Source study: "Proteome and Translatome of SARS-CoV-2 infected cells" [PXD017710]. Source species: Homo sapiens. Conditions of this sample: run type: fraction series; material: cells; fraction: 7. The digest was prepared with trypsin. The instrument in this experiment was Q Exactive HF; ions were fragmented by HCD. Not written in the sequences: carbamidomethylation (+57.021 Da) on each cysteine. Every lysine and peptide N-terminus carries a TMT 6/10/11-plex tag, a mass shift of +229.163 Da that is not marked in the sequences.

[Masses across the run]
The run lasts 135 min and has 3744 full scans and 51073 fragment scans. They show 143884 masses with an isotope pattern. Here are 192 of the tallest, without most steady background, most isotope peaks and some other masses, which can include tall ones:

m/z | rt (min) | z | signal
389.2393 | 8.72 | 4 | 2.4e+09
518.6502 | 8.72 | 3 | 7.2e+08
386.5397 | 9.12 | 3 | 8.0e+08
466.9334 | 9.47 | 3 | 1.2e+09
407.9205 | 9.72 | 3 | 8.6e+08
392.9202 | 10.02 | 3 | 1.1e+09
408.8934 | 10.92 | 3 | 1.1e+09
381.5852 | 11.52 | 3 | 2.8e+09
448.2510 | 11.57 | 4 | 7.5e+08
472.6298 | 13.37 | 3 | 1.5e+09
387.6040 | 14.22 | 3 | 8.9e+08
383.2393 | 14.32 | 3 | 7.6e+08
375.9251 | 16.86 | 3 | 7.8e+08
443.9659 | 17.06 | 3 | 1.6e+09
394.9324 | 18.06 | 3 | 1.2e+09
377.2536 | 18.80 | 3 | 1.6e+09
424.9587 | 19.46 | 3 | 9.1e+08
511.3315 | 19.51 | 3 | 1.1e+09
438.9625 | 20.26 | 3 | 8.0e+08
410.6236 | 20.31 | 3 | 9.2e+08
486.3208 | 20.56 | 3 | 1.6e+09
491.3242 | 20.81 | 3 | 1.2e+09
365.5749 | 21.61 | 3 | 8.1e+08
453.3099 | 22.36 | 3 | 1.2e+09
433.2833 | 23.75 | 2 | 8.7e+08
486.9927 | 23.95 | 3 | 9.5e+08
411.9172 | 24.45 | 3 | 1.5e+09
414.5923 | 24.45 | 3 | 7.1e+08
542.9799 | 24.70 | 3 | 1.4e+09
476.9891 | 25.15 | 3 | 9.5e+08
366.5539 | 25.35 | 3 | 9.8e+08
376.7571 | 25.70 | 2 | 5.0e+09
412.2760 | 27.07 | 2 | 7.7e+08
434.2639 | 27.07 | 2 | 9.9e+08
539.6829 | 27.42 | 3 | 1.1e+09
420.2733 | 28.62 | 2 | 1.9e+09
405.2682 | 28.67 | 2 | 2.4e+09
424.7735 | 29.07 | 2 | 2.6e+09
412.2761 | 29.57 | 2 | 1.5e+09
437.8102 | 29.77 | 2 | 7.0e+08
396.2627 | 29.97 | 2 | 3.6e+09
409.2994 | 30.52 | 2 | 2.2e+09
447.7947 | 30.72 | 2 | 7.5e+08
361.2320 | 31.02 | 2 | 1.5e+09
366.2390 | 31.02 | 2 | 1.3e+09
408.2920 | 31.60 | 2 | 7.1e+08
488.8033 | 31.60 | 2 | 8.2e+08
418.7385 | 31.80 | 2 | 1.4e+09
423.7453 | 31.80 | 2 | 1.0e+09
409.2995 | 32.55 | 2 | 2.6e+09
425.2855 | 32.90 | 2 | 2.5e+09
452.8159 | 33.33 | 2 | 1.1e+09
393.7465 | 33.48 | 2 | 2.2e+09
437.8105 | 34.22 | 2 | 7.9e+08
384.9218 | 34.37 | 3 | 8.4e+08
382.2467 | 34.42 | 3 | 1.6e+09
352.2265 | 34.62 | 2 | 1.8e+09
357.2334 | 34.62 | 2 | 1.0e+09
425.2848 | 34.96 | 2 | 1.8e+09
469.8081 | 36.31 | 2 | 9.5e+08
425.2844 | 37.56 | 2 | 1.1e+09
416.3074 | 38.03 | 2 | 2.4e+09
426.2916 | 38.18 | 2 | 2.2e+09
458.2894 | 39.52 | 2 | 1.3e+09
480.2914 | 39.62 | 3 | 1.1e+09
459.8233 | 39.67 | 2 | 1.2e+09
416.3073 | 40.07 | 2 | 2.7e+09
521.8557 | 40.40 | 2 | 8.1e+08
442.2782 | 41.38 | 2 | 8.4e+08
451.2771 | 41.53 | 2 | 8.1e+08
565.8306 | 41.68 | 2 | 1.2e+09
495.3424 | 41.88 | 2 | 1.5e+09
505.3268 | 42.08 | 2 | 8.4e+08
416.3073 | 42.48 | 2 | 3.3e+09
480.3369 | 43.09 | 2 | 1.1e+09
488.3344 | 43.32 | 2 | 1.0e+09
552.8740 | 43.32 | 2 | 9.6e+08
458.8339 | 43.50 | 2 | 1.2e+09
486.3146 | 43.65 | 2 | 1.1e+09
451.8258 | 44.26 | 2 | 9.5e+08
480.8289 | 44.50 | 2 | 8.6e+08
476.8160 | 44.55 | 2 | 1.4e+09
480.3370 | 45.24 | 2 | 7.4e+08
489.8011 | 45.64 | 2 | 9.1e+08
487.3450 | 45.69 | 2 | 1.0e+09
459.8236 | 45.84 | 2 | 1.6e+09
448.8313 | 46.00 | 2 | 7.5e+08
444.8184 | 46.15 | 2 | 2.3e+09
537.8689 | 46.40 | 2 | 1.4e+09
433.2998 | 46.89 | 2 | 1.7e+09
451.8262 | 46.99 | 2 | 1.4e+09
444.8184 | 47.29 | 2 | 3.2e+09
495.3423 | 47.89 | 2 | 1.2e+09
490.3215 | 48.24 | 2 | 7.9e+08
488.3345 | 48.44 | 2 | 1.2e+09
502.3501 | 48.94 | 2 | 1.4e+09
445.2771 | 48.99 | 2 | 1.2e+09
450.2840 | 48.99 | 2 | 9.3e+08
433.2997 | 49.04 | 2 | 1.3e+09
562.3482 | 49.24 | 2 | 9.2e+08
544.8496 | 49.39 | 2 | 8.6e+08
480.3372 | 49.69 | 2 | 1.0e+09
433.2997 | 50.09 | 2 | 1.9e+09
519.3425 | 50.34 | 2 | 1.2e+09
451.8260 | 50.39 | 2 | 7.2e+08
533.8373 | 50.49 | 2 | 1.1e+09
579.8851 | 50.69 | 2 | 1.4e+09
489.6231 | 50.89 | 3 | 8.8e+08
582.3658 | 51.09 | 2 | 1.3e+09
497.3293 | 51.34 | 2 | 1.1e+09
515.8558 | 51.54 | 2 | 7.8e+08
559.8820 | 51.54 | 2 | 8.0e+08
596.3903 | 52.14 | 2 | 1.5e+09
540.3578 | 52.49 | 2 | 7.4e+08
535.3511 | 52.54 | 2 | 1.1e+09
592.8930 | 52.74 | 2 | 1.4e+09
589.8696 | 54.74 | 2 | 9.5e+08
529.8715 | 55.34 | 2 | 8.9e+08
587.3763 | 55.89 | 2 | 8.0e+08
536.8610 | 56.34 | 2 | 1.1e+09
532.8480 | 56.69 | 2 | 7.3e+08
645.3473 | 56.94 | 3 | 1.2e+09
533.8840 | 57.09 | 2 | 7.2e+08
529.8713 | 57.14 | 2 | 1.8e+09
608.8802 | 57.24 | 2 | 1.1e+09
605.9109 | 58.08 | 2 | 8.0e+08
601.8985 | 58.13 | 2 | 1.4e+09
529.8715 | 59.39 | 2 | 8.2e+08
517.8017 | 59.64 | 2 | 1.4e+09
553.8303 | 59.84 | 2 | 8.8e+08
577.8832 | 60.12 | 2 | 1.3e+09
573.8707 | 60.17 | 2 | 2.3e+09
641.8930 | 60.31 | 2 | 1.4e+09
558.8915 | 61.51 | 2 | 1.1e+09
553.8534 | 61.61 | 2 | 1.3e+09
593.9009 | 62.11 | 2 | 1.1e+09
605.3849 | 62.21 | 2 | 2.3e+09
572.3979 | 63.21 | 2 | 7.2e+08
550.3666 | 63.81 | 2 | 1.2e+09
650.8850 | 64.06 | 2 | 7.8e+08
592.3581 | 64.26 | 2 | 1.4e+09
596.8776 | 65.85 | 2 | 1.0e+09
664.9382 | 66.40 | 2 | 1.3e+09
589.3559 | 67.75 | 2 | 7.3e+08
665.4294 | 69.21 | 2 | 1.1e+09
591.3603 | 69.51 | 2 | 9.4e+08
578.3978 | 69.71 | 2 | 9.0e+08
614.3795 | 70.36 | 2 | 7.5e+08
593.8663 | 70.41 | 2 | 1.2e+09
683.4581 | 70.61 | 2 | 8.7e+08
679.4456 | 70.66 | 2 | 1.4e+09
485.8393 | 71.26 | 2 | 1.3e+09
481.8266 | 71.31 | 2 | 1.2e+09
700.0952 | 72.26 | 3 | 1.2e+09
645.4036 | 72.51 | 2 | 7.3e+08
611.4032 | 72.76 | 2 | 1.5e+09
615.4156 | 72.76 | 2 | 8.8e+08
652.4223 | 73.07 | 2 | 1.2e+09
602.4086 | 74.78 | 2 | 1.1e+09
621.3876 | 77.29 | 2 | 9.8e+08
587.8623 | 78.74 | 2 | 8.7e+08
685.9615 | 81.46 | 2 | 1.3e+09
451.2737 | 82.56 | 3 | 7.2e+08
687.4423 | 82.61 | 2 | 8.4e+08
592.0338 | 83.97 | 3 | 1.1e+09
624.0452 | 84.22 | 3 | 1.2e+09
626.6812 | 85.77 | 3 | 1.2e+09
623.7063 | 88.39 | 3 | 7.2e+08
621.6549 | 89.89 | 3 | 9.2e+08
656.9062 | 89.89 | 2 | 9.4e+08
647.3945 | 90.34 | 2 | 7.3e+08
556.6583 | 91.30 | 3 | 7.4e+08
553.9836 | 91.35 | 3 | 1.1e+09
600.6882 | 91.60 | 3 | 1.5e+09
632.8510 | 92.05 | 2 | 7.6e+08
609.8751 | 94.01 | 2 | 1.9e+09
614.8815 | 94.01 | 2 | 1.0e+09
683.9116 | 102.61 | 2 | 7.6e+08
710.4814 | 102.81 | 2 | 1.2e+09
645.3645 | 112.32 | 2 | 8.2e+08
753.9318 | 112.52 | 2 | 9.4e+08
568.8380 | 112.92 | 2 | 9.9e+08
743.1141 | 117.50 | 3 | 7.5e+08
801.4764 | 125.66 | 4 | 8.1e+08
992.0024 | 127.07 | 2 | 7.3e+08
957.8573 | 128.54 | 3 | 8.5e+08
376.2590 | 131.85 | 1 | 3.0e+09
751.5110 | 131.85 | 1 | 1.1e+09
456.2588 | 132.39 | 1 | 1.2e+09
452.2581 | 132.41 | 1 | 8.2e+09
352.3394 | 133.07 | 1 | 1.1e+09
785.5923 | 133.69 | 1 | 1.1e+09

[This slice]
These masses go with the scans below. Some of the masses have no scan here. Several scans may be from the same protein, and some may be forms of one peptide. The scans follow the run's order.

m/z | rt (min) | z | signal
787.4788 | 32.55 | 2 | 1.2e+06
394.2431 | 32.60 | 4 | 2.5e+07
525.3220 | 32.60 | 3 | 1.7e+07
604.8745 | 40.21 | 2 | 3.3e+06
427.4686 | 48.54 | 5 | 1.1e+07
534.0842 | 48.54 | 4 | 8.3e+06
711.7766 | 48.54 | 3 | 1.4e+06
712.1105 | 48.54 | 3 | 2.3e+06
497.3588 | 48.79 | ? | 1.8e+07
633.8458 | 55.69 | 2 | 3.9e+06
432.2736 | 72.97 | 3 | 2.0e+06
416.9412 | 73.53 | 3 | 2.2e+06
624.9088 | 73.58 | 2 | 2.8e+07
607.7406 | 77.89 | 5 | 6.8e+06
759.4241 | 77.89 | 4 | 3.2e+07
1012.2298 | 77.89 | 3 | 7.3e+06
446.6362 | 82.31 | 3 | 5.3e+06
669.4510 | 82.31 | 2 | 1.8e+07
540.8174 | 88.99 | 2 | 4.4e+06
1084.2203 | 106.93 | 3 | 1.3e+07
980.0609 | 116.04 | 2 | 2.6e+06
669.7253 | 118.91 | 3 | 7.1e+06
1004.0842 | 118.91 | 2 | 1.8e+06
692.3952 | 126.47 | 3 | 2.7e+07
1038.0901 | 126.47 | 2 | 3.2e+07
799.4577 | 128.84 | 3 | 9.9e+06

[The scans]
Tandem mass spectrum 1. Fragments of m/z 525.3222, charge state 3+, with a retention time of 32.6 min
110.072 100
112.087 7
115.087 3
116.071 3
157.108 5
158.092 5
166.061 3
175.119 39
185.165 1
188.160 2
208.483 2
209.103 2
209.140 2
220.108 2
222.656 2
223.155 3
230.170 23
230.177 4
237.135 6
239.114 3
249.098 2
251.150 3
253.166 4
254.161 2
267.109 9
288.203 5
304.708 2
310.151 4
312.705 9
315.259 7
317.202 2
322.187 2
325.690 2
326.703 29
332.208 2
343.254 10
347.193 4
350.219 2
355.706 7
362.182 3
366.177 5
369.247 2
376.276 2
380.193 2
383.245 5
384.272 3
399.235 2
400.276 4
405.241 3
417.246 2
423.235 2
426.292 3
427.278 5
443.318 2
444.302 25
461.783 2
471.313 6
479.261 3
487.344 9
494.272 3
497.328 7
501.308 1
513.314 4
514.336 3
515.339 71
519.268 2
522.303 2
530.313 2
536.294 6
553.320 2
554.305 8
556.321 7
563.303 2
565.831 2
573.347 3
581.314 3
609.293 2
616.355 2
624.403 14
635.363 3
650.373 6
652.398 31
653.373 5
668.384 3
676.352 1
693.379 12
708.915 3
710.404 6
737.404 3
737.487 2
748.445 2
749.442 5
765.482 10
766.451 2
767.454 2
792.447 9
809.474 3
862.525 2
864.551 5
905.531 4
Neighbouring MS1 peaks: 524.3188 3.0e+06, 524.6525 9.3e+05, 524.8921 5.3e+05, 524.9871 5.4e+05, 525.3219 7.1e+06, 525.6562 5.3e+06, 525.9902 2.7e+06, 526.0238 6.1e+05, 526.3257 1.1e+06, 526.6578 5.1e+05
First choice: ITAHLVHELRR (very strong)
Protein: 3-ketoacyl-CoA thiolase, mitochondrial (ACAA2, P42765)
Matched peaks:
  110.072 imm. H
  112.087 imm. R-NH3
  157.108 y(1)-H2O
  158.092 y(1)-NH3
  175.119 y(1)
  209.103 AH internal
  209.140 VH-CO internal
  222.656 y(3) 2+
  223.155 HL-CO internal
  230.170 tag ion
  237.135 VH internal
  239.114 HE-CO internal
  249.098 HE-H2O internal
  251.150 HL internal
  267.109 HE internal
  310.151 TAH internal
  315.259 a(1)
  322.187 AHL internal
  326.703 b(4) 2+
  343.254 b(1)
  347.193 y(5)-NH3 2+
  350.219 HLV internal
  355.706 y(5) 2+
  362.182 HEL-H2O internal
  366.177 VHE internal
  380.193 HEL internal
  383.245 b(5) 2+
  399.235 ELR internal
  405.241 y(6) 2+
  423.235 TAHL internal
  426.292 b(2)-H2O
  427.278 y(3)-NH3
  444.302 b(2)
  461.783 y(7) 2+
  479.261 LVHE internal
  487.344 a(3)
  497.328 b(3)-H2O
  501.308 b(7) 2+
  515.339 b(3)
  530.313 y(8) 2+
  536.294 HELR internal
  556.321 y(4)-NH3
  565.831 b(8) 2+
  573.347 y(4)
  616.355 y(10) 2+
  624.403 a(4)
  652.398 b(4)
  693.379 y(5)-NH3
  710.404 y(5)
  737.487 a(5)
  765.482 b(5)
  792.447 y(6)-NH3
  809.474 y(6)
  864.551 b(6)
  905.531 y(7)-NH3

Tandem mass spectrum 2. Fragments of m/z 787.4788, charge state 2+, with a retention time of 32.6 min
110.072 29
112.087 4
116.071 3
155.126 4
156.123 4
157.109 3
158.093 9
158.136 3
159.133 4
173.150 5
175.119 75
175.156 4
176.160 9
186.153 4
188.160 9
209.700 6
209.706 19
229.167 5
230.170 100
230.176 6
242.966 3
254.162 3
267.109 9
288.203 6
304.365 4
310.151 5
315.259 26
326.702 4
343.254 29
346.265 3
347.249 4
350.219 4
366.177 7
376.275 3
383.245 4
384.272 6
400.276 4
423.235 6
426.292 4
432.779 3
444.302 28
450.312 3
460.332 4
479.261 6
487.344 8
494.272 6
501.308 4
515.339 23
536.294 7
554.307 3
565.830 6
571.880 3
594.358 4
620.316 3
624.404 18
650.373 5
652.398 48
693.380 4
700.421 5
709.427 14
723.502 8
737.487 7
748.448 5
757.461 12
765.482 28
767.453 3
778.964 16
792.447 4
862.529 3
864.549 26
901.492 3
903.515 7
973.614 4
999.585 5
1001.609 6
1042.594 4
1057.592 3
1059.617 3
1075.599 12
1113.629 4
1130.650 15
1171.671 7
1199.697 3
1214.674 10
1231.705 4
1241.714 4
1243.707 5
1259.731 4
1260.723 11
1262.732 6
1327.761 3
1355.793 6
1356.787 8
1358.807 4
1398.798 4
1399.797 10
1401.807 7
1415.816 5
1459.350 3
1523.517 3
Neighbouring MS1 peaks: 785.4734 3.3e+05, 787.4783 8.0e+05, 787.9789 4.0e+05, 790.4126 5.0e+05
Same neutral mass as scan 1, in a different charge state and at about the same time. The peaks in common include that scan's b(3), b(4), b(5), b(5) 2+, b(6), b(7) 2+, b(8) 2+ and y(1).
First choice: ITAHLVHELRR (very strong)
Protein: 3-ketoacyl-CoA thiolase, mitochondrial (ACAA2, P42765)
Matched peaks:
  110.072 imm. H
  112.087 imm. R-NH3
  157.109 y(1)-H2O
  158.093 y(1)-NH3
  175.119 y(1)
  230.170 tag ion
  267.109 HE internal
  310.151 TAH internal
  315.259 a(1)
  343.254 b(1)
  350.219 HLV internal
  366.177 VHE internal
  383.245 b(5) 2+
  423.235 TAHL internal
  426.292 b(2)-H2O
  432.779 b(6) 2+
  444.302 b(2)
  479.261 LVHE internal
  487.344 a(3)
  501.308 b(7) 2+
  515.339 b(3)
  536.294 HELR internal
  565.830 b(8) 2+
  624.404 a(4)
  652.398 b(4)
  693.380 y(5)-NH3
  700.421 b(10) 2+
  737.487 a(5)
  765.482 b(5)
  778.964 p-NH3 2+
  792.447 y(6)-NH3
  864.549 b(6)
  973.614 a(7)
  1001.609 b(7)
  1042.594 y(8)-NH3
  1059.617 y(8)
  1113.629 y(9)-NH3
  1130.650 b(8)
  1214.674 y(10)-NH3
  1231.705 y(10)

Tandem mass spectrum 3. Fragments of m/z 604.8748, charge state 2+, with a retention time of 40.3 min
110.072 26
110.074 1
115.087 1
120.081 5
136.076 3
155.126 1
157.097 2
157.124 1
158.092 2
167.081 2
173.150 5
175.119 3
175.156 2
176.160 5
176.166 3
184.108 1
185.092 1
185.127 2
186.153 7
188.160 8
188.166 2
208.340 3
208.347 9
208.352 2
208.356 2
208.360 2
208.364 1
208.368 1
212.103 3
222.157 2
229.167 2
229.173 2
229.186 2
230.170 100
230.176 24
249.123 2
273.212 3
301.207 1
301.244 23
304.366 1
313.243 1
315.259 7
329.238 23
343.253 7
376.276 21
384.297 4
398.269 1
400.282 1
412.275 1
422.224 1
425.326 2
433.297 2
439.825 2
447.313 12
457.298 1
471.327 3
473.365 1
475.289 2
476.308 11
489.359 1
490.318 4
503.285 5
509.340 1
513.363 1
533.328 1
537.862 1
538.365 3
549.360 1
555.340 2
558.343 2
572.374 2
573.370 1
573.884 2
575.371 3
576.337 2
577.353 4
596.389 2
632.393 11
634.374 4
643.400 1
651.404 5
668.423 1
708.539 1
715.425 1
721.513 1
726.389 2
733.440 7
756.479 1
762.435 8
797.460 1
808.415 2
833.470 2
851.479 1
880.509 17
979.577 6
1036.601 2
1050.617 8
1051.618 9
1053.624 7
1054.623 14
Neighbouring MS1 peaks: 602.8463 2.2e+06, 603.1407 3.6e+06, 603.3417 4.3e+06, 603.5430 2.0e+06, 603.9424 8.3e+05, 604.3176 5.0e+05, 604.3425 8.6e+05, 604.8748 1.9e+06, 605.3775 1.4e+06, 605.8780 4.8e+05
First choice: VFTGQAK (very strong)
Protein: tRNA (guanine(26)-N(2))-dimethyltransferase (TRMT1, Q9NXH9)
Matched peaks:
  120.081 imm. F
  230.170 tag ion
  301.244 a(1)
  329.238 b(1)
  376.276 y(1)
  447.313 y(2)
  476.308 b(2)
  549.360 a(3)
  558.343 y(3)-NH3
  575.371 y(3)
  577.353 b(3)
  632.393 y(4)
  634.374 b(4)
  715.425 y(5)-H2O
  733.440 y(5)
  762.435 b(5)
  833.470 b(6)
  880.509 y(6)

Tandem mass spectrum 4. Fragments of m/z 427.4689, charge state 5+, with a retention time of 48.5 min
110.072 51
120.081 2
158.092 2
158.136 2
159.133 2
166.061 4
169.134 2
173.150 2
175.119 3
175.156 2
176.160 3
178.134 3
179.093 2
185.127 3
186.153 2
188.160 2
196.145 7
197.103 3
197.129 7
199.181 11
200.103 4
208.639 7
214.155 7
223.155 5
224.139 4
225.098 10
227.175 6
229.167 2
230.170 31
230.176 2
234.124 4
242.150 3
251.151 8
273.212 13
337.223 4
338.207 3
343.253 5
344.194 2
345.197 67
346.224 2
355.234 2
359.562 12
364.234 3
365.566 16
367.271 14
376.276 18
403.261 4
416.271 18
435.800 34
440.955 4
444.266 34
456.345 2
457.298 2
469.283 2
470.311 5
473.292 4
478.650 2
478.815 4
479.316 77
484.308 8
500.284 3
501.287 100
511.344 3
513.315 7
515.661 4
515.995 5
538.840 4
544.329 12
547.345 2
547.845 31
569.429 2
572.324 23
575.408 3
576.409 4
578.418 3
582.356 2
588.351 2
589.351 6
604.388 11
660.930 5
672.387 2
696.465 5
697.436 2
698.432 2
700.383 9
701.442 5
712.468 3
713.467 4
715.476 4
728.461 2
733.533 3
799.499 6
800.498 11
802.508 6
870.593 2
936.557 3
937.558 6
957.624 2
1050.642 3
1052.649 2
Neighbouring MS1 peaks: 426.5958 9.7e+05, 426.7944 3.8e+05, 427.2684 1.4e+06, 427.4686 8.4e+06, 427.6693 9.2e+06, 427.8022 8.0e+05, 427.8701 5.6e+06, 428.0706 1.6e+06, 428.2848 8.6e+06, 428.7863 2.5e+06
First choice: DVGAQILLHSHKK (very strong)
Protein: Cytosolic non-specific dipeptidase (CNDP2, Q96KP4)
Matched peaks:
  110.072 imm. H
  197.103 HS-CO internal
  199.181 IL-CO internal
  200.103 AQ internal
  214.155 QI-CO internal
  223.155 LH-CO internal
  225.098 HS internal
  227.175 IL internal
  230.170 tag ion
  242.150 QI internal
  251.151 LH internal
  345.197 b(1)
  355.234 QIL internal
  364.234 LLH internal
  365.566 y(5) 3+
  367.271 y(2) 2+
  376.276 y(1)
  403.261 y(6) 3+
  416.271 a(2)
  435.800 y(3) 2+
  440.955 y(7) 3+
  444.266 b(2)
  470.311 y(4)-H2O 2+
  473.292 a(3)
  478.650 y(8) 3+
  479.316 y(4) 2+
  501.287 b(3)
  538.840 y(5)-H2O 2+
  544.329 a(4)
  547.845 y(5) 2+
  572.324 b(4)
  582.356 SHK internal
  604.388 y(6) 2+
  660.930 y(7) 2+
  672.387 a(5)
  700.383 b(5)
  733.533 y(2)
  870.593 y(3)
  957.624 y(4)

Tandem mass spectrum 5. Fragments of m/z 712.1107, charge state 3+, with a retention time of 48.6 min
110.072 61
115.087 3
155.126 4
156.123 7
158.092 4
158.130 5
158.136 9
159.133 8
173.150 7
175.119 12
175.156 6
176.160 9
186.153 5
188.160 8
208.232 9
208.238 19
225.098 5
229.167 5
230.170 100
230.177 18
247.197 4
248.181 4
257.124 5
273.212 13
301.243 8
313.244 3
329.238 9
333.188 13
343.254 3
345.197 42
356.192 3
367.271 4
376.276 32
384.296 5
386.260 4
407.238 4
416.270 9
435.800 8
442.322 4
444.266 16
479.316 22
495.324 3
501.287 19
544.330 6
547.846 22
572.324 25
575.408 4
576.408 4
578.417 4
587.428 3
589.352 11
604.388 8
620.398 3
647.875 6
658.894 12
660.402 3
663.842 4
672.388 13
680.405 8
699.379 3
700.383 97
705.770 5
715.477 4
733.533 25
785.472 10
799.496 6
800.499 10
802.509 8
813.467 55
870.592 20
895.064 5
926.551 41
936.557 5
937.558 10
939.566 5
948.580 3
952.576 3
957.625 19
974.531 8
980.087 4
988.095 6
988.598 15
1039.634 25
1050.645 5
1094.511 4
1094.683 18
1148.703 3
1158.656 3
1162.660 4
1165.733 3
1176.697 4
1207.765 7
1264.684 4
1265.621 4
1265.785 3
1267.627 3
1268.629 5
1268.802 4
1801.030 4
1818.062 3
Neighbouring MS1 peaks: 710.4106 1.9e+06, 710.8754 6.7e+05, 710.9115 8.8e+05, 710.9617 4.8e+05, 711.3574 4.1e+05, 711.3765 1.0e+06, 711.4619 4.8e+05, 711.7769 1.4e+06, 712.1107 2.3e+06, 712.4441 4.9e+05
First choice: DVGAQILLHSHKK at M+1 (very strong)
Protein: Cytosolic non-specific dipeptidase (CNDP2, Q96KP4)
Matched peaks:
  110.072 imm. H
  225.098 HS internal
  230.170 tag ion
  257.124 GAQ internal
  345.197 b(1)
  356.192 VGAQ internal
  367.271 y(2) 2+
  376.276 y(1)
  416.270 a(2)
  435.800 y(3) 2+
  444.266 b(2)
  479.316 y(4) 2+
  495.324 HK internal
  501.287 b(3)
  544.330 a(4)
  547.846 y(5) 2+
  572.324 b(4)
  604.388 y(6) 2+
  672.388 a(5)
  700.383 b(5)
  705.770 p-H2O 3+
  733.533 y(2)
  785.472 a(6)
  813.467 b(6)
  870.592 y(3)
  895.064 y(12) 2+
  926.551 b(7)
  957.625 y(4)
  1039.634 b(8)
  1094.683 y(5)
  1148.703 a(9)
  1176.697 b(9)
  1207.765 y(6)

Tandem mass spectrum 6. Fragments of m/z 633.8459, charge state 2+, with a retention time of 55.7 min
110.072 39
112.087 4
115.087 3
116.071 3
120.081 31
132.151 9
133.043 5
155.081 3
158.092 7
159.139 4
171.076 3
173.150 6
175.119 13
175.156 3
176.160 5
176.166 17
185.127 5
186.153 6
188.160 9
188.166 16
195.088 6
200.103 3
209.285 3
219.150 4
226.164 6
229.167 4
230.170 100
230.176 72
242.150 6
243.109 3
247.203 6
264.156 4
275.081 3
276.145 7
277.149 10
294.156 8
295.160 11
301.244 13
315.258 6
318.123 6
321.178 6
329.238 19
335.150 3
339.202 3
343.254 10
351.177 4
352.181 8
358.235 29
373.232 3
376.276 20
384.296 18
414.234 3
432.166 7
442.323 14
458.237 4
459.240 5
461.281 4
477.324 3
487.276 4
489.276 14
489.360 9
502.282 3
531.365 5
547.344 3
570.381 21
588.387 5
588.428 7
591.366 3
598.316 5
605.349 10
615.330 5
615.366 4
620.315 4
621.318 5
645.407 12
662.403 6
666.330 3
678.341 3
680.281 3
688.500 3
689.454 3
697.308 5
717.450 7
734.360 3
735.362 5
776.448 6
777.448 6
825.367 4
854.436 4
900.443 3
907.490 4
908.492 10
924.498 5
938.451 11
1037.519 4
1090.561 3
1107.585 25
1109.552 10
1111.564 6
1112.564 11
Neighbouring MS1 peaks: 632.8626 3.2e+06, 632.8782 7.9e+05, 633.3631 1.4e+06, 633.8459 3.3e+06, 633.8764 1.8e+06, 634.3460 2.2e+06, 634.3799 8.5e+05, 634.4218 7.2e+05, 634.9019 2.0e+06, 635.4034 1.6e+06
First choice: VLQFTNCR (very strong)
Protein: N-acetylglucosamine-6-phosphate deacetylase (AMDHD2, Q9Y303)
Matched peaks:
  112.087 imm. R-NH3
  120.081 imm. F
  133.043 imm. C(cam)
  158.092 y(1)-NH3
  175.119 y(1)
  230.170 tag ion
  301.244 a(1)
  318.123 y(2)-NH3
  329.238 b(1)
  335.150 y(2)
  432.166 y(3)-NH3
  442.323 b(2)
  570.381 b(3)
  680.281 y(5)-NH3
  689.454 a(4)
  697.308 y(5)
  717.450 b(4)
  825.367 y(6)
  938.451 y(7)

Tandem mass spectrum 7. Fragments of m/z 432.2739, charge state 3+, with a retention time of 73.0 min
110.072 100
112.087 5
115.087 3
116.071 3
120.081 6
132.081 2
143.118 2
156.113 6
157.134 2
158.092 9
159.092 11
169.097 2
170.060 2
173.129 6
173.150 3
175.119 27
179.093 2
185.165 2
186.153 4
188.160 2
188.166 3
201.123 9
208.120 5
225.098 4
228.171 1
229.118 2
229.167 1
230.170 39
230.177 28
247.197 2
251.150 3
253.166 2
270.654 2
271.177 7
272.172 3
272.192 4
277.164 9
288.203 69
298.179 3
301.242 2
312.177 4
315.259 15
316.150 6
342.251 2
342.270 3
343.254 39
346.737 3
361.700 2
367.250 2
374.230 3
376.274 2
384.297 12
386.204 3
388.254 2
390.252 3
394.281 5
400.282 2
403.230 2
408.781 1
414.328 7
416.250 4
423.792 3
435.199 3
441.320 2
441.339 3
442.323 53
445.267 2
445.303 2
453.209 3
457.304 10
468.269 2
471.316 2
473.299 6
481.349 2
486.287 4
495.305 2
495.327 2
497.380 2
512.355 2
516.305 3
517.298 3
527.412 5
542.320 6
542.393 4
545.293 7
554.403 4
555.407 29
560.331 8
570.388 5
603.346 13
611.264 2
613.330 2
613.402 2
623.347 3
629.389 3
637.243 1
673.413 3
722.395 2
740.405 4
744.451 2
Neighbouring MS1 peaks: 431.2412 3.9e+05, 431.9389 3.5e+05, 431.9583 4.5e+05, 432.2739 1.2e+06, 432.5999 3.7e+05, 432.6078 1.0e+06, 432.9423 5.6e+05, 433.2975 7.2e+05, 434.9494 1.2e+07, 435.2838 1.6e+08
First choice: IVLHSLDLR (very strong)
Protein: tRNA (guanine(26)-N(2))-dimethyltransferase (TRMT1, Q9NXH9)
Matched peaks:
  110.072 imm. H
  112.087 imm. R-NH3
  158.092 y(1)-NH3
  173.129 SL-CO internal
  175.119 y(1)
  201.123 SL internal
  225.098 HS internal
  229.118 LD internal
  230.170 tag ion
  251.150 LH internal
  271.177 y(2)-NH3
  288.203 y(2)
  315.259 a(1)
  316.150 SLD internal
  343.254 b(1)
  346.737 b(4) 2+
  361.700 y(6)-H2O 2+
  386.204 y(3)-NH3
  390.252 b(5) 2+
  403.230 y(3)
  414.328 a(2)
  442.323 b(2)
  453.209 HSLD internal
  468.269 y(8)-NH3 2+
  495.305 b(7)-H2O 2+
  527.412 a(3)
  555.407 b(3)
  603.346 y(5)
  722.395 y(6)-H2O
  740.405 y(6)

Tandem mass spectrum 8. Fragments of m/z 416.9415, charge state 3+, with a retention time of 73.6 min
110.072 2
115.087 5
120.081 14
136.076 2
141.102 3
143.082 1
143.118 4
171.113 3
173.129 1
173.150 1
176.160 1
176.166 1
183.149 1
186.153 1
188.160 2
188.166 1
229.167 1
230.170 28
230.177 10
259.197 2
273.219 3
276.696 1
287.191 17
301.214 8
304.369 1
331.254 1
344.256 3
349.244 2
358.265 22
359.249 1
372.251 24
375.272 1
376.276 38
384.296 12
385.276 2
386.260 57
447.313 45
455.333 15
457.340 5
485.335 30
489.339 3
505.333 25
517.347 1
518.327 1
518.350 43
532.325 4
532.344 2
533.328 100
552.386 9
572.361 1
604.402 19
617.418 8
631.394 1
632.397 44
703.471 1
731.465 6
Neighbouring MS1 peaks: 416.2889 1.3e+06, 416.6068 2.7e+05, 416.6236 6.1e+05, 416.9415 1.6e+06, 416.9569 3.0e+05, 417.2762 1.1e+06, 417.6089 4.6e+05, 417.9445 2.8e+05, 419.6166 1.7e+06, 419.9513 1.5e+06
First choice: GVFVVAAK (very strong)
Protein: 3-ketoacyl-CoA thiolase, mitochondrial (ACAA2, P42765)
Matched peaks:
  115.087 AA-CO internal
  120.081 imm. F
  143.082 AA internal
  143.118 VA-CO internal
  171.113 VA internal
  230.170 tag ion
  259.197 a(1)
  287.191 b(1)
  358.265 a(2)
  359.249 y(1)-NH3
  376.276 y(1)
  386.260 b(2)
  447.313 y(2)
  505.333 a(3)
  518.350 y(3)
  533.328 b(3)
  604.402 a(4)
  617.418 y(4)
  632.397 b(4)
  703.471 a(5)
  731.465 b(5)

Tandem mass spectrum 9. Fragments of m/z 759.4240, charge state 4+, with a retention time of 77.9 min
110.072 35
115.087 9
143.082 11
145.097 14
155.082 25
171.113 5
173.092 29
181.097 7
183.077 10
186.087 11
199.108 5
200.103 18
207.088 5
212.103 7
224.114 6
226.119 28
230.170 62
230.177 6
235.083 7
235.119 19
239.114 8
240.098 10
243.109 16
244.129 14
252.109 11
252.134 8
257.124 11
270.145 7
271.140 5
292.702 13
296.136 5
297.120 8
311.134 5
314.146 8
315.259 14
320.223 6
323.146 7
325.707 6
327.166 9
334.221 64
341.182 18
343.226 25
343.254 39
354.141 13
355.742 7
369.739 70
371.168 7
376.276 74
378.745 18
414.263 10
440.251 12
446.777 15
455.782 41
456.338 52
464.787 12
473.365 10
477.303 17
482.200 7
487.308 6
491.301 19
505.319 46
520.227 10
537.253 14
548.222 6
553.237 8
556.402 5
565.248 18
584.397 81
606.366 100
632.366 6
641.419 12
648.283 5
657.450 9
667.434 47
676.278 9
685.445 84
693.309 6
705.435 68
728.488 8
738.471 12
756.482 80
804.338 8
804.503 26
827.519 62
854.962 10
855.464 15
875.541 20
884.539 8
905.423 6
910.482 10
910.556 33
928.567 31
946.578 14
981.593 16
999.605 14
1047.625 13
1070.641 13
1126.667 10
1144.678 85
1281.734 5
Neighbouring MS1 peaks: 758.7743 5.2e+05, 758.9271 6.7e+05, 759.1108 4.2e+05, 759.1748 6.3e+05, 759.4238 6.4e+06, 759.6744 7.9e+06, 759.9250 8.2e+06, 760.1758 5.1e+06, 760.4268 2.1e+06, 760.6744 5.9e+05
First choice: LLQTAATAAQQGGQANHPTAAVVTEK (very strong)
Protein: Signal transducer and activator of transcription 3 (STAT3, P40763)
Matched peaks:
  110.072 imm. H
  115.087 AA-CO internal
  143.082 AA internal
  145.097 TA-CO internal
  155.082 TA-H2O internal
  171.113 AV internal
  173.092 TA internal
  181.097 PT-H2O internal
  186.087 QG internal
  199.108 PT internal
  200.103 AQ internal
  224.114 NH-CO internal
  226.119 TAA-H2O internal
  230.170 tag ion
  235.119 HP internal
  243.109 QGG internal
  244.129 TAA internal
  252.109 NH internal
  252.134 PTA-H2O internal
  257.124 QQ internal
  270.145 PTA internal
  271.140 AAQ internal
  314.146 QQG internal
  315.259 a(1)
  323.146 ANH internal
  341.182 PTAA internal
  343.254 b(1)
  371.168 QQGG internal
  376.276 y(1)
  440.251 PTAAV internal
  456.338 b(2)
  464.787 y(7)-H2O 2+
  487.308 y(2)-H2O
  505.319 y(2)
  556.402 a(3)
  584.397 b(3)
  606.366 y(3)
  632.366 y(10)-H2O 2+
  657.450 a(4)
  667.434 b(4)-H2O
  685.445 b(4)
  705.435 y(4)
  728.488 a(5)
  738.471 b(5)-H2O
  756.482 b(5)
  804.503 y(5)
  827.519 b(6)
  854.962 y(15) 2+
  855.464 y(15) 2+ M+1
  875.541 y(6)
  910.482 y(16)-NH3 2+
  910.556 b(7)-H2O
  928.567 b(7)
  946.578 y(7)
  981.593 b(8)-H2O
  999.605 b(8)
  1047.625 y(8)
  1070.641 b(9)
  1126.667 y(9)-H2O
  1144.678 y(9)
  1281.734 y(10)

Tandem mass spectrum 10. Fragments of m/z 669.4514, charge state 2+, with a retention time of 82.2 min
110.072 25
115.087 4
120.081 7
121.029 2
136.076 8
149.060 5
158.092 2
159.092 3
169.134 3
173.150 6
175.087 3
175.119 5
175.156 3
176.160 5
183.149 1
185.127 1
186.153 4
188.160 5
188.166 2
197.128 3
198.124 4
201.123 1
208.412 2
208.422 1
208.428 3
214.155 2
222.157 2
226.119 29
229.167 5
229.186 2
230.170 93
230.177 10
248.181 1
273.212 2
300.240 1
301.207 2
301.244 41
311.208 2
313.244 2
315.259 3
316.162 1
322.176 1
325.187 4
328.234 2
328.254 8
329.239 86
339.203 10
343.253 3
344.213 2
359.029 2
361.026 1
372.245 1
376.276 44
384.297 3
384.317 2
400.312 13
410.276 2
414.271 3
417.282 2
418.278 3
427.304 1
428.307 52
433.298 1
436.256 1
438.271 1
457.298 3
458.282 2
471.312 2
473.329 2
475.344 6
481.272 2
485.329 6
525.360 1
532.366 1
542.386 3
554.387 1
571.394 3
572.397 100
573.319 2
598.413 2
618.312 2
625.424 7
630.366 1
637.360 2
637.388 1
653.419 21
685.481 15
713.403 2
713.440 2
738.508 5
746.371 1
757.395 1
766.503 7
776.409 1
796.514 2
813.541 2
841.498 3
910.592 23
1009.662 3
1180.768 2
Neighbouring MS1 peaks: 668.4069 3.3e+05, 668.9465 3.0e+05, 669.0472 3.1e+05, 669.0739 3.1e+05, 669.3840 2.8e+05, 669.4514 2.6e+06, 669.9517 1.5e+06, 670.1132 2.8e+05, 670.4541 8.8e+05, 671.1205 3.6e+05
First choice: VVPQIPVK (very strong)
Protein: N-acetylglucosamine-6-phosphate deacetylase (AMDHD2, Q9Y303)
Matched peaks:
  169.134 VP-CO internal
  197.128 VP internal
  198.124 PQ-CO internal
  226.119 PQ internal
  230.170 tag ion
  301.244 a(1)
  325.187 VPQ internal
  329.239 b(1)
  339.203 PQI internal
  376.276 y(1)
  400.312 a(2)
  428.307 b(2)
  436.256 PQIP internal
  438.271 VPQI internal
  475.344 y(2)
  525.360 b(3)
  554.387 y(3)-H2O
  572.397 y(3)
  625.424 a(4)
  653.419 b(4)
  685.481 y(4)
  738.508 a(5)
  766.503 b(5)
  796.514 y(5)-NH3
  813.541 y(5)
  910.592 y(6)
  1009.662 y(7)

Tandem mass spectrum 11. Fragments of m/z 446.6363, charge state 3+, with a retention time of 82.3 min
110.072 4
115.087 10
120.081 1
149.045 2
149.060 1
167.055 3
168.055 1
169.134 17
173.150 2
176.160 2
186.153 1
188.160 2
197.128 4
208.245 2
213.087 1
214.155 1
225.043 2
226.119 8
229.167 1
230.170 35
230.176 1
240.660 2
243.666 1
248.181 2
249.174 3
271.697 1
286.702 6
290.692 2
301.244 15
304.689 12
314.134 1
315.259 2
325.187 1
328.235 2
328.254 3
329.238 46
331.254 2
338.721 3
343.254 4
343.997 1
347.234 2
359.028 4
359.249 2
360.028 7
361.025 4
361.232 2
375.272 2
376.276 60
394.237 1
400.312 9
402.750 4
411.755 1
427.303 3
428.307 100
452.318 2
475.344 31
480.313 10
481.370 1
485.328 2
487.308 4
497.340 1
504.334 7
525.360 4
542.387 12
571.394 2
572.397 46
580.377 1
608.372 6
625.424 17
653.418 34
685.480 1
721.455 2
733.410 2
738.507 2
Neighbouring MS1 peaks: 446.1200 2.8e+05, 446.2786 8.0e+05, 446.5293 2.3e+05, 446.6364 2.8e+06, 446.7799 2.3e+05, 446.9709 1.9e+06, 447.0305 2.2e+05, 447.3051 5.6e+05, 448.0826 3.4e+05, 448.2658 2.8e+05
Same neutral mass as scan 10, at another charge and at about the same time. Recurring here: that scan's b(1), b(2), b(3), b(4), y(1), y(2), y(3) and y(4).
First choice: VVPQIPVK (very strong)
Protein: N-acetylglucosamine-6-phosphate deacetylase (AMDHD2, Q9Y303)
Matched peaks:
  169.134 VP-CO internal
  197.128 VP internal
  226.119 PQ internal
  230.170 tag ion
  286.702 y(3) 2+
  301.244 a(1)
  325.187 VPQ internal
  329.238 b(1)
  359.249 y(1)-NH3
  376.276 y(1)
  400.312 a(2)
  428.307 b(2)
  475.344 y(2)
  525.360 b(3)
  572.397 y(3)
  625.424 a(4)
  653.418 b(4)
  685.480 y(4)

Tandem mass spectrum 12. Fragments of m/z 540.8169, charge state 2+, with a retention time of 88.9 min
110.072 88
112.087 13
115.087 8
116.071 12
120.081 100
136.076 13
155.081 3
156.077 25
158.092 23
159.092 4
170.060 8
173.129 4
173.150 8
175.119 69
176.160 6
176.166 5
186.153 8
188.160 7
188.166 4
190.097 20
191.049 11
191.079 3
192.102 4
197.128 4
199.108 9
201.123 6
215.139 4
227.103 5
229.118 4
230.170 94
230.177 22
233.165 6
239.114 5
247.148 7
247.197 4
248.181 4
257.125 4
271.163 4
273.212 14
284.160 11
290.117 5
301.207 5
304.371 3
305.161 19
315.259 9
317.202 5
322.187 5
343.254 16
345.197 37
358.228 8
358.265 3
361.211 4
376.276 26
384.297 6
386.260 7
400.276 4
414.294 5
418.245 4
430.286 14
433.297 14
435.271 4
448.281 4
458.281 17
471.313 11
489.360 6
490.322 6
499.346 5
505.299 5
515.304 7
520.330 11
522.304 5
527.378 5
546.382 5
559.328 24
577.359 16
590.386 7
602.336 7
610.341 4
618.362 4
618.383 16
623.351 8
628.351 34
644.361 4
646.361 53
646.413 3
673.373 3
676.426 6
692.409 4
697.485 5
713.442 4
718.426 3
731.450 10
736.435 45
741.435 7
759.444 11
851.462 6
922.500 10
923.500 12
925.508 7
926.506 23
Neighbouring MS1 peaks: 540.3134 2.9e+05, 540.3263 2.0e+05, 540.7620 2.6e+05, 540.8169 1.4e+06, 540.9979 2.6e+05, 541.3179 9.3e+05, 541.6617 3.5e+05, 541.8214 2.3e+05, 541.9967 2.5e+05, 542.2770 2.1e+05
First choice: DITSLFR (very strong)
Protein: Phosphoinositide 3-kinase regulatory subunit 4 (PIK3R4, Q99570)
Matched peaks:
  112.087 imm. R-NH3
  120.081 imm. F
  158.092 y(1)-NH3
  175.119 y(1)
  230.170 tag ion
  305.161 y(2)-NH3
  317.202 a(1)
  322.187 y(2)
  345.197 b(1)
  418.245 y(3)-NH3
  430.286 a(2)
  435.271 y(3)
  458.281 b(2)
  522.304 y(4)
  559.328 b(3)
  618.362 a(4)
  623.351 y(5)
  628.351 b(4)-H2O
  646.361 b(4)
  718.426 y(6)-H2O
  731.450 a(5)
  736.435 y(6)
  741.435 b(5)-H2O
  759.444 b(5)

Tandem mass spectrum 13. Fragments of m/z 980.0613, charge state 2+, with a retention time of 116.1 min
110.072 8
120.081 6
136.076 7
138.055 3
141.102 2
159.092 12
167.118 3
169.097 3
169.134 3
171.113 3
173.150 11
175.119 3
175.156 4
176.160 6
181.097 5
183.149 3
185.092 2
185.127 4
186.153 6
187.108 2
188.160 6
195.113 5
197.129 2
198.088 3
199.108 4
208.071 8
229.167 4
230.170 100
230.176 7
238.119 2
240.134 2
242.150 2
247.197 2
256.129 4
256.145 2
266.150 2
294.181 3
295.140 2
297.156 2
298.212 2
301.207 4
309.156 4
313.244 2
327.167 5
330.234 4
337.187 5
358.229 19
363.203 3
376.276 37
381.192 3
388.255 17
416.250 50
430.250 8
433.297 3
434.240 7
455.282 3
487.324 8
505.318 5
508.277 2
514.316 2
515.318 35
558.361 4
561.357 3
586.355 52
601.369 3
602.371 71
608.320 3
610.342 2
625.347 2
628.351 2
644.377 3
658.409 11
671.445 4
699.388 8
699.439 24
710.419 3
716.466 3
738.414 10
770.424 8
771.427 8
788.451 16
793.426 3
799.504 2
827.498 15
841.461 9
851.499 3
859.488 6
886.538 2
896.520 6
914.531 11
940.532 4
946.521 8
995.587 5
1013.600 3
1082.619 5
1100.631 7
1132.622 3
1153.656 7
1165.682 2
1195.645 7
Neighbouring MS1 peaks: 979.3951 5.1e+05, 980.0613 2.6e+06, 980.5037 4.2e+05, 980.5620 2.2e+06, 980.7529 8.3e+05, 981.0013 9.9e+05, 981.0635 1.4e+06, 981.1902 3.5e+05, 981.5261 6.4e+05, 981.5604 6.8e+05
First choice: WVAIQSVSAWPEK (very strong)
Protein: Cytosolic non-specific dipeptidase (CNDP2, Q96KP4)
Matched peaks:
  159.092 imm. W
  169.097 SV-H2O internal
  171.113 VA internal
  185.127 AI internal
  187.108 SV internal
  230.170 tag ion
  242.150 IQ internal
  376.276 y(1)
  388.255 a(1)
  416.250 b(1)
  487.324 a(2)
  505.318 y(2)
  515.318 b(2)
  558.361 a(3)
  586.355 b(3)
  602.371 y(3)
  671.445 a(4)
  699.439 b(4)
  771.427 y(4)-NH3
  788.451 y(4)
  799.504 a(5)
  827.498 b(5)
  859.488 y(5)
  886.538 a(6)
  896.520 b(6)-H2O
  914.531 b(6)
  946.521 y(6)
  995.587 b(7)-H2O
  1013.600 b(7)
  1082.619 b(8)-H2O
  1100.631 b(8)
  1132.622 y(8)
  1153.656 b(9)-H2O

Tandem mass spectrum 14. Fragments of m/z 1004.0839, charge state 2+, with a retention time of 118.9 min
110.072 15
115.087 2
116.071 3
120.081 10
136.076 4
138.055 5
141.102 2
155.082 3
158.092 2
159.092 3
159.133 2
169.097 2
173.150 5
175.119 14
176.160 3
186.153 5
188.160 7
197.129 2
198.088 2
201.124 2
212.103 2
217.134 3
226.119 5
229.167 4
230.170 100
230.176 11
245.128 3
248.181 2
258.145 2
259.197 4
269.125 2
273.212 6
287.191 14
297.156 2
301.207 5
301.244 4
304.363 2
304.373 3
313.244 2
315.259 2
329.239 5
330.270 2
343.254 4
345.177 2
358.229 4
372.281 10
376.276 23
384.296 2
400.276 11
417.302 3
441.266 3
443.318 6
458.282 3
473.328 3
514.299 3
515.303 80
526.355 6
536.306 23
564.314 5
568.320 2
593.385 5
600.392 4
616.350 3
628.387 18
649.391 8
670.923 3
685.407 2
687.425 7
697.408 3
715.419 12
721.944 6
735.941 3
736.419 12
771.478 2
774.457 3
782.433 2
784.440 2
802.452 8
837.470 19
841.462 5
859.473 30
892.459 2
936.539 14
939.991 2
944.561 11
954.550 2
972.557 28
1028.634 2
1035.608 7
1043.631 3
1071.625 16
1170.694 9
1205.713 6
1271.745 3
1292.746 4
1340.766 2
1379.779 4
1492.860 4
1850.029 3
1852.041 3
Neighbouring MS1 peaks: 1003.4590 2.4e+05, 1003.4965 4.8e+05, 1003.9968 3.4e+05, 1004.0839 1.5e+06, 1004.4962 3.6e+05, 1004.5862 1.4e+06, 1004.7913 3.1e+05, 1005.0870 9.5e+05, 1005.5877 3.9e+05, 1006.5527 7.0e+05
First choice: GLDLSSGLVVTSLCK (very strong)
Protein: ADP-ribosylation factor-like protein 2-binding protein (ARL2BP, Q9Y2Y0)
Matched peaks:
  201.124 LS internal
  230.170 tag ion
  258.145 SGL internal
  259.197 a(1)
  287.191 b(1)
  345.177 LSSG internal
  372.281 a(2)
  376.276 y(1)
  400.276 b(2)
  515.303 b(3)
  536.306 y(2)
  600.392 a(4)
  628.387 b(4)
  649.391 y(3)
  687.425 a(5)
  697.408 b(5)-H2O
  715.419 b(5)
  736.419 y(4)
  774.457 a(6)
  784.440 b(6)-H2O
  802.452 b(6)
  837.470 y(5)
  841.462 b(7)-H2O
  859.473 b(7)
  936.539 y(6)
  944.561 a(8)
  954.550 b(8)-H2O
  972.557 b(8)
  1035.608 y(7)
  1043.631 a(9)
  1071.625 b(9)
  1170.694 b(10)
  1205.713 y(9)
  1271.745 b(11)
  1292.746 y(10)
  1340.766 b(12)-H2O
  1379.779 y(11)
  1492.860 y(12)

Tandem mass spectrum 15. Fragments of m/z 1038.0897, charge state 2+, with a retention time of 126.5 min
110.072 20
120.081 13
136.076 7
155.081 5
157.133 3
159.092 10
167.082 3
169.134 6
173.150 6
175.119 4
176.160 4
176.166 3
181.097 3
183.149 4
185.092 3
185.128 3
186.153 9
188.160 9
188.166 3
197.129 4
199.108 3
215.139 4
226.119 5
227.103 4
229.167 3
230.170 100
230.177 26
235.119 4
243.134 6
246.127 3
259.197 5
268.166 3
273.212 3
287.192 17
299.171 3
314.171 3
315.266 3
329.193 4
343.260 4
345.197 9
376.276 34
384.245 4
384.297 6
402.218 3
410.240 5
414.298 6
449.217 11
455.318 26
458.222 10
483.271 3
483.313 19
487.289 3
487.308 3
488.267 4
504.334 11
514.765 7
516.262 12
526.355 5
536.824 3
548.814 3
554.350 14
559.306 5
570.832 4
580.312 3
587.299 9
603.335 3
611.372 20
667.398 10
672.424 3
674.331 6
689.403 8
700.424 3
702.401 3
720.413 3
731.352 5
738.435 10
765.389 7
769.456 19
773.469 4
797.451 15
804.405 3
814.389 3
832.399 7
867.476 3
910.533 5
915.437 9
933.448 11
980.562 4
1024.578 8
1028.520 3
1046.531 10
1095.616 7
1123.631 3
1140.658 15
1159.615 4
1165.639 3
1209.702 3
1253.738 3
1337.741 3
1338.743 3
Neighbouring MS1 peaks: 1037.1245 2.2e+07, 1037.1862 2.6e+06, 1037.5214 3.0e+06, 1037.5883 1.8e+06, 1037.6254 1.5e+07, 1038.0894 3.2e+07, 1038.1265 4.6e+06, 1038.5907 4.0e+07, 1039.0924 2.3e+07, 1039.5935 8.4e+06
First choice: GPVAGWINALEAYQK (very strong)
Protein: Cytosolic non-specific dipeptidase (CNDP2, Q96KP4)
Matched peaks:
  136.076 imm. Y
  159.092 imm. W
  230.170 tag ion
  259.197 a(1)
  268.166 PVA internal
  287.192 b(1)
  299.171 INA internal
  314.171 ALE internal
  376.276 y(1)
  384.245 b(2)
  455.318 a(3)
  483.313 b(3)
  487.308 y(2)-NH3
  504.334 y(2)
  526.355 a(4)
  554.350 b(4)
  611.372 b(5)
  667.398 y(3)
  738.435 y(4)
  769.456 a(6)
  797.451 b(6)
  867.476 y(5)
  910.533 b(7)
  980.562 y(6)
  1024.578 b(8)
  1095.616 b(9)
  1165.639 y(8)
  1337.741 b(11)
  1338.743 b(11) M+1

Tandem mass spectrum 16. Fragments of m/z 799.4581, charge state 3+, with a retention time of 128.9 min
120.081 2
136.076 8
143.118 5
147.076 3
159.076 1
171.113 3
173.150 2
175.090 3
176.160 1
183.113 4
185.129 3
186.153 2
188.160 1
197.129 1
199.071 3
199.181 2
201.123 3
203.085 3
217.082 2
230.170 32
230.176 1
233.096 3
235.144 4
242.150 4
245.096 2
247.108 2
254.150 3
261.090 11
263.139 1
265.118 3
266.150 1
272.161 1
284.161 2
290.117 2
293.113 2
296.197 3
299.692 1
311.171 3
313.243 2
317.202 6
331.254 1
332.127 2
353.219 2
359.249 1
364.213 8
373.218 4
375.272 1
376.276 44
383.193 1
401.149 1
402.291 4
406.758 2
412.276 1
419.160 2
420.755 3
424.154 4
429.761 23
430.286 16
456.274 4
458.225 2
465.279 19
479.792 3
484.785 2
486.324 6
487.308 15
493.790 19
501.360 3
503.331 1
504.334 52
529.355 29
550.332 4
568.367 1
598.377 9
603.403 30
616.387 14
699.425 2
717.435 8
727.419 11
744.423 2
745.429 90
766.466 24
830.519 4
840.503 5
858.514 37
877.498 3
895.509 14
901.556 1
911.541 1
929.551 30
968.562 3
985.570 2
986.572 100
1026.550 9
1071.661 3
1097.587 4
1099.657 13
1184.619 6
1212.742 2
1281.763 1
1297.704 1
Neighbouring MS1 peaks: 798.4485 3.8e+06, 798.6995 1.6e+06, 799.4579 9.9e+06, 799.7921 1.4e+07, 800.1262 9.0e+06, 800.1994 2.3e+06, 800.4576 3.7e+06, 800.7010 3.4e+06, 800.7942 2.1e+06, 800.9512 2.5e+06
First choice: SIVSELAGLLSAMEYVQK (very strong)
Protein: Signal transducer and activator of transcription 3 (STAT3, P40763)
Matched peaks:
  136.076 imm. Y
  143.118 GL-CO internal
  159.076 SA internal
  171.113 GL internal
  175.090 AM-CO internal
  183.113 LS-H2O internal
  185.129 LA internal
  199.071 SE-H2O internal
  201.123 LS internal
  203.085 AM internal
  217.082 SE internal
  230.170 tag ion
  233.096 ME-CO internal
  235.144 YV-CO internal
  242.150 LAG internal
  254.150 LSA-H2O internal
  261.090 ME internal
  263.139 YV internal
  265.118 EY-CO internal
  272.161 LSA internal
  290.117 SAM internal
  293.113 EY internal
  317.202 b(1)
  332.127 AME internal
  359.249 y(1)-NH3
  376.276 y(1)
  402.291 a(2)
  412.276 b(2)-H2O
  419.160 SAME internal
  424.154 MEY internal
  430.286 b(2)
  486.324 y(2)-H2O
  487.308 y(2)-NH3
  501.360 a(3)
  504.334 y(2)
  529.355 b(3)
  598.377 b(4)-H2O
  603.403 y(3)
  616.387 b(4)
  717.435 a(5)
  727.419 b(5)-H2O
  745.429 b(5)
  766.466 y(4)
  830.519 a(6)
  840.503 b(6)-H2O
  858.514 b(6)
  877.498 y(5)-H2O
  895.509 y(5)
  901.556 a(7)
  911.541 b(7)-H2O
  929.551 b(7)
  968.562 b(8)-H2O
  986.572 b(8)
  1026.550 y(6)
  1071.661 a(9)
  1097.587 y(7)
  1099.657 b(9)
  1184.619 y(8)
  1212.742 b(10)
  1281.763 b(11)-H2O
  1297.704 y(9)

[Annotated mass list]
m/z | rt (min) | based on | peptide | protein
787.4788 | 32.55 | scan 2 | ITAHLVHELRR | ACAA2
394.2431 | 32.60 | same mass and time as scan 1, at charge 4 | ITAHLVHELRR | ACAA2
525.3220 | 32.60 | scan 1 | ITAHLVHELRR | ACAA2
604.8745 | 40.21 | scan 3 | VFTGQAK | TRMT1
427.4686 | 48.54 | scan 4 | DVGAQILLHSHKK | CNDP2
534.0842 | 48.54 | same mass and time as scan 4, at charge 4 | DVGAQILLHSHKK | CNDP2
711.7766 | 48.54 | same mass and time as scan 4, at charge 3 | DVGAQILLHSHKK | CNDP2
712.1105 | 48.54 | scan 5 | DVGAQILLHSHKK at M+1 | CNDP2
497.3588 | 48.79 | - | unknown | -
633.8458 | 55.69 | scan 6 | VLQFTNCR | AMDHD2
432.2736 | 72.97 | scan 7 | IVLHSLDLR | TRMT1
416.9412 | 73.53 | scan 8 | GVFVVAAK | ACAA2
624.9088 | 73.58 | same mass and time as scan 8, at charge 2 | GVFVVAAK | ACAA2
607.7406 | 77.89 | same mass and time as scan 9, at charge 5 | LLQTAATAAQQGGQANHPTAAVVTEK | STAT3
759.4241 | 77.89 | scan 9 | LLQTAATAAQQGGQANHPTAAVVTEK | STAT3
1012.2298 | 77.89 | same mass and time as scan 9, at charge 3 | LLQTAATAAQQGGQANHPTAAVVTEK | STAT3
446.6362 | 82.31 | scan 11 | VVPQIPVK | AMDHD2
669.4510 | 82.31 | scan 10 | VVPQIPVK | AMDHD2
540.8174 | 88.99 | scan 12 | DITSLFR | PIK3R4
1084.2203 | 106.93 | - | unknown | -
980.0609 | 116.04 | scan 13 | WVAIQSVSAWPEK | CNDP2
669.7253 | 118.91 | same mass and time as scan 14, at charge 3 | GLDLSSGLVVTSLCK | ARL2BP
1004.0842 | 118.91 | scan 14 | GLDLSSGLVVTSLCK | ARL2BP
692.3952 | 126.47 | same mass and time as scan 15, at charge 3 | GPVAGWINALEAYQK | CNDP2
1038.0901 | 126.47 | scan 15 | GPVAGWINALEAYQK | CNDP2
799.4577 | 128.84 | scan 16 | SIVSELAGLLSAMEYVQK | STAT3

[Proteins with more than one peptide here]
- Scans 1, 2 and 8: 2 peptides of 3-ketoacyl-CoA thiolase, mitochondrial (ACAA2, P42765). These scans cover residues 6-13 and 361-371 of its 397 residues.
- Scans 3 and 7: 2 peptides of tRNA (guanine(26)-N(2))-dimethyltransferase (TRMT1, Q9NXH9). These scans cover residues 294-302 and 328-334 of its 659 residues.
- Scans 4, 5, 13 and 15: 3 peptides of Cytosolic non-specific dipeptidase (CNDP2, Q96KP4). These scans cover residues 25-37, 135-149 and 290-302 of its 475 residues.
- Scans 6, 10 and 11: 2 peptides of N-acetylglucosamine-6-phosphate deacetylase (AMDHD2, Q9Y303). These scans cover residues 12-19 and 121-128 of its 409 residues.
- Scans 9 and 16: 2 peptides of Signal transducer and activator of transcription 3 (STAT3, P40763). These scans cover residues 115-140 and 216-233 of its 770 residues.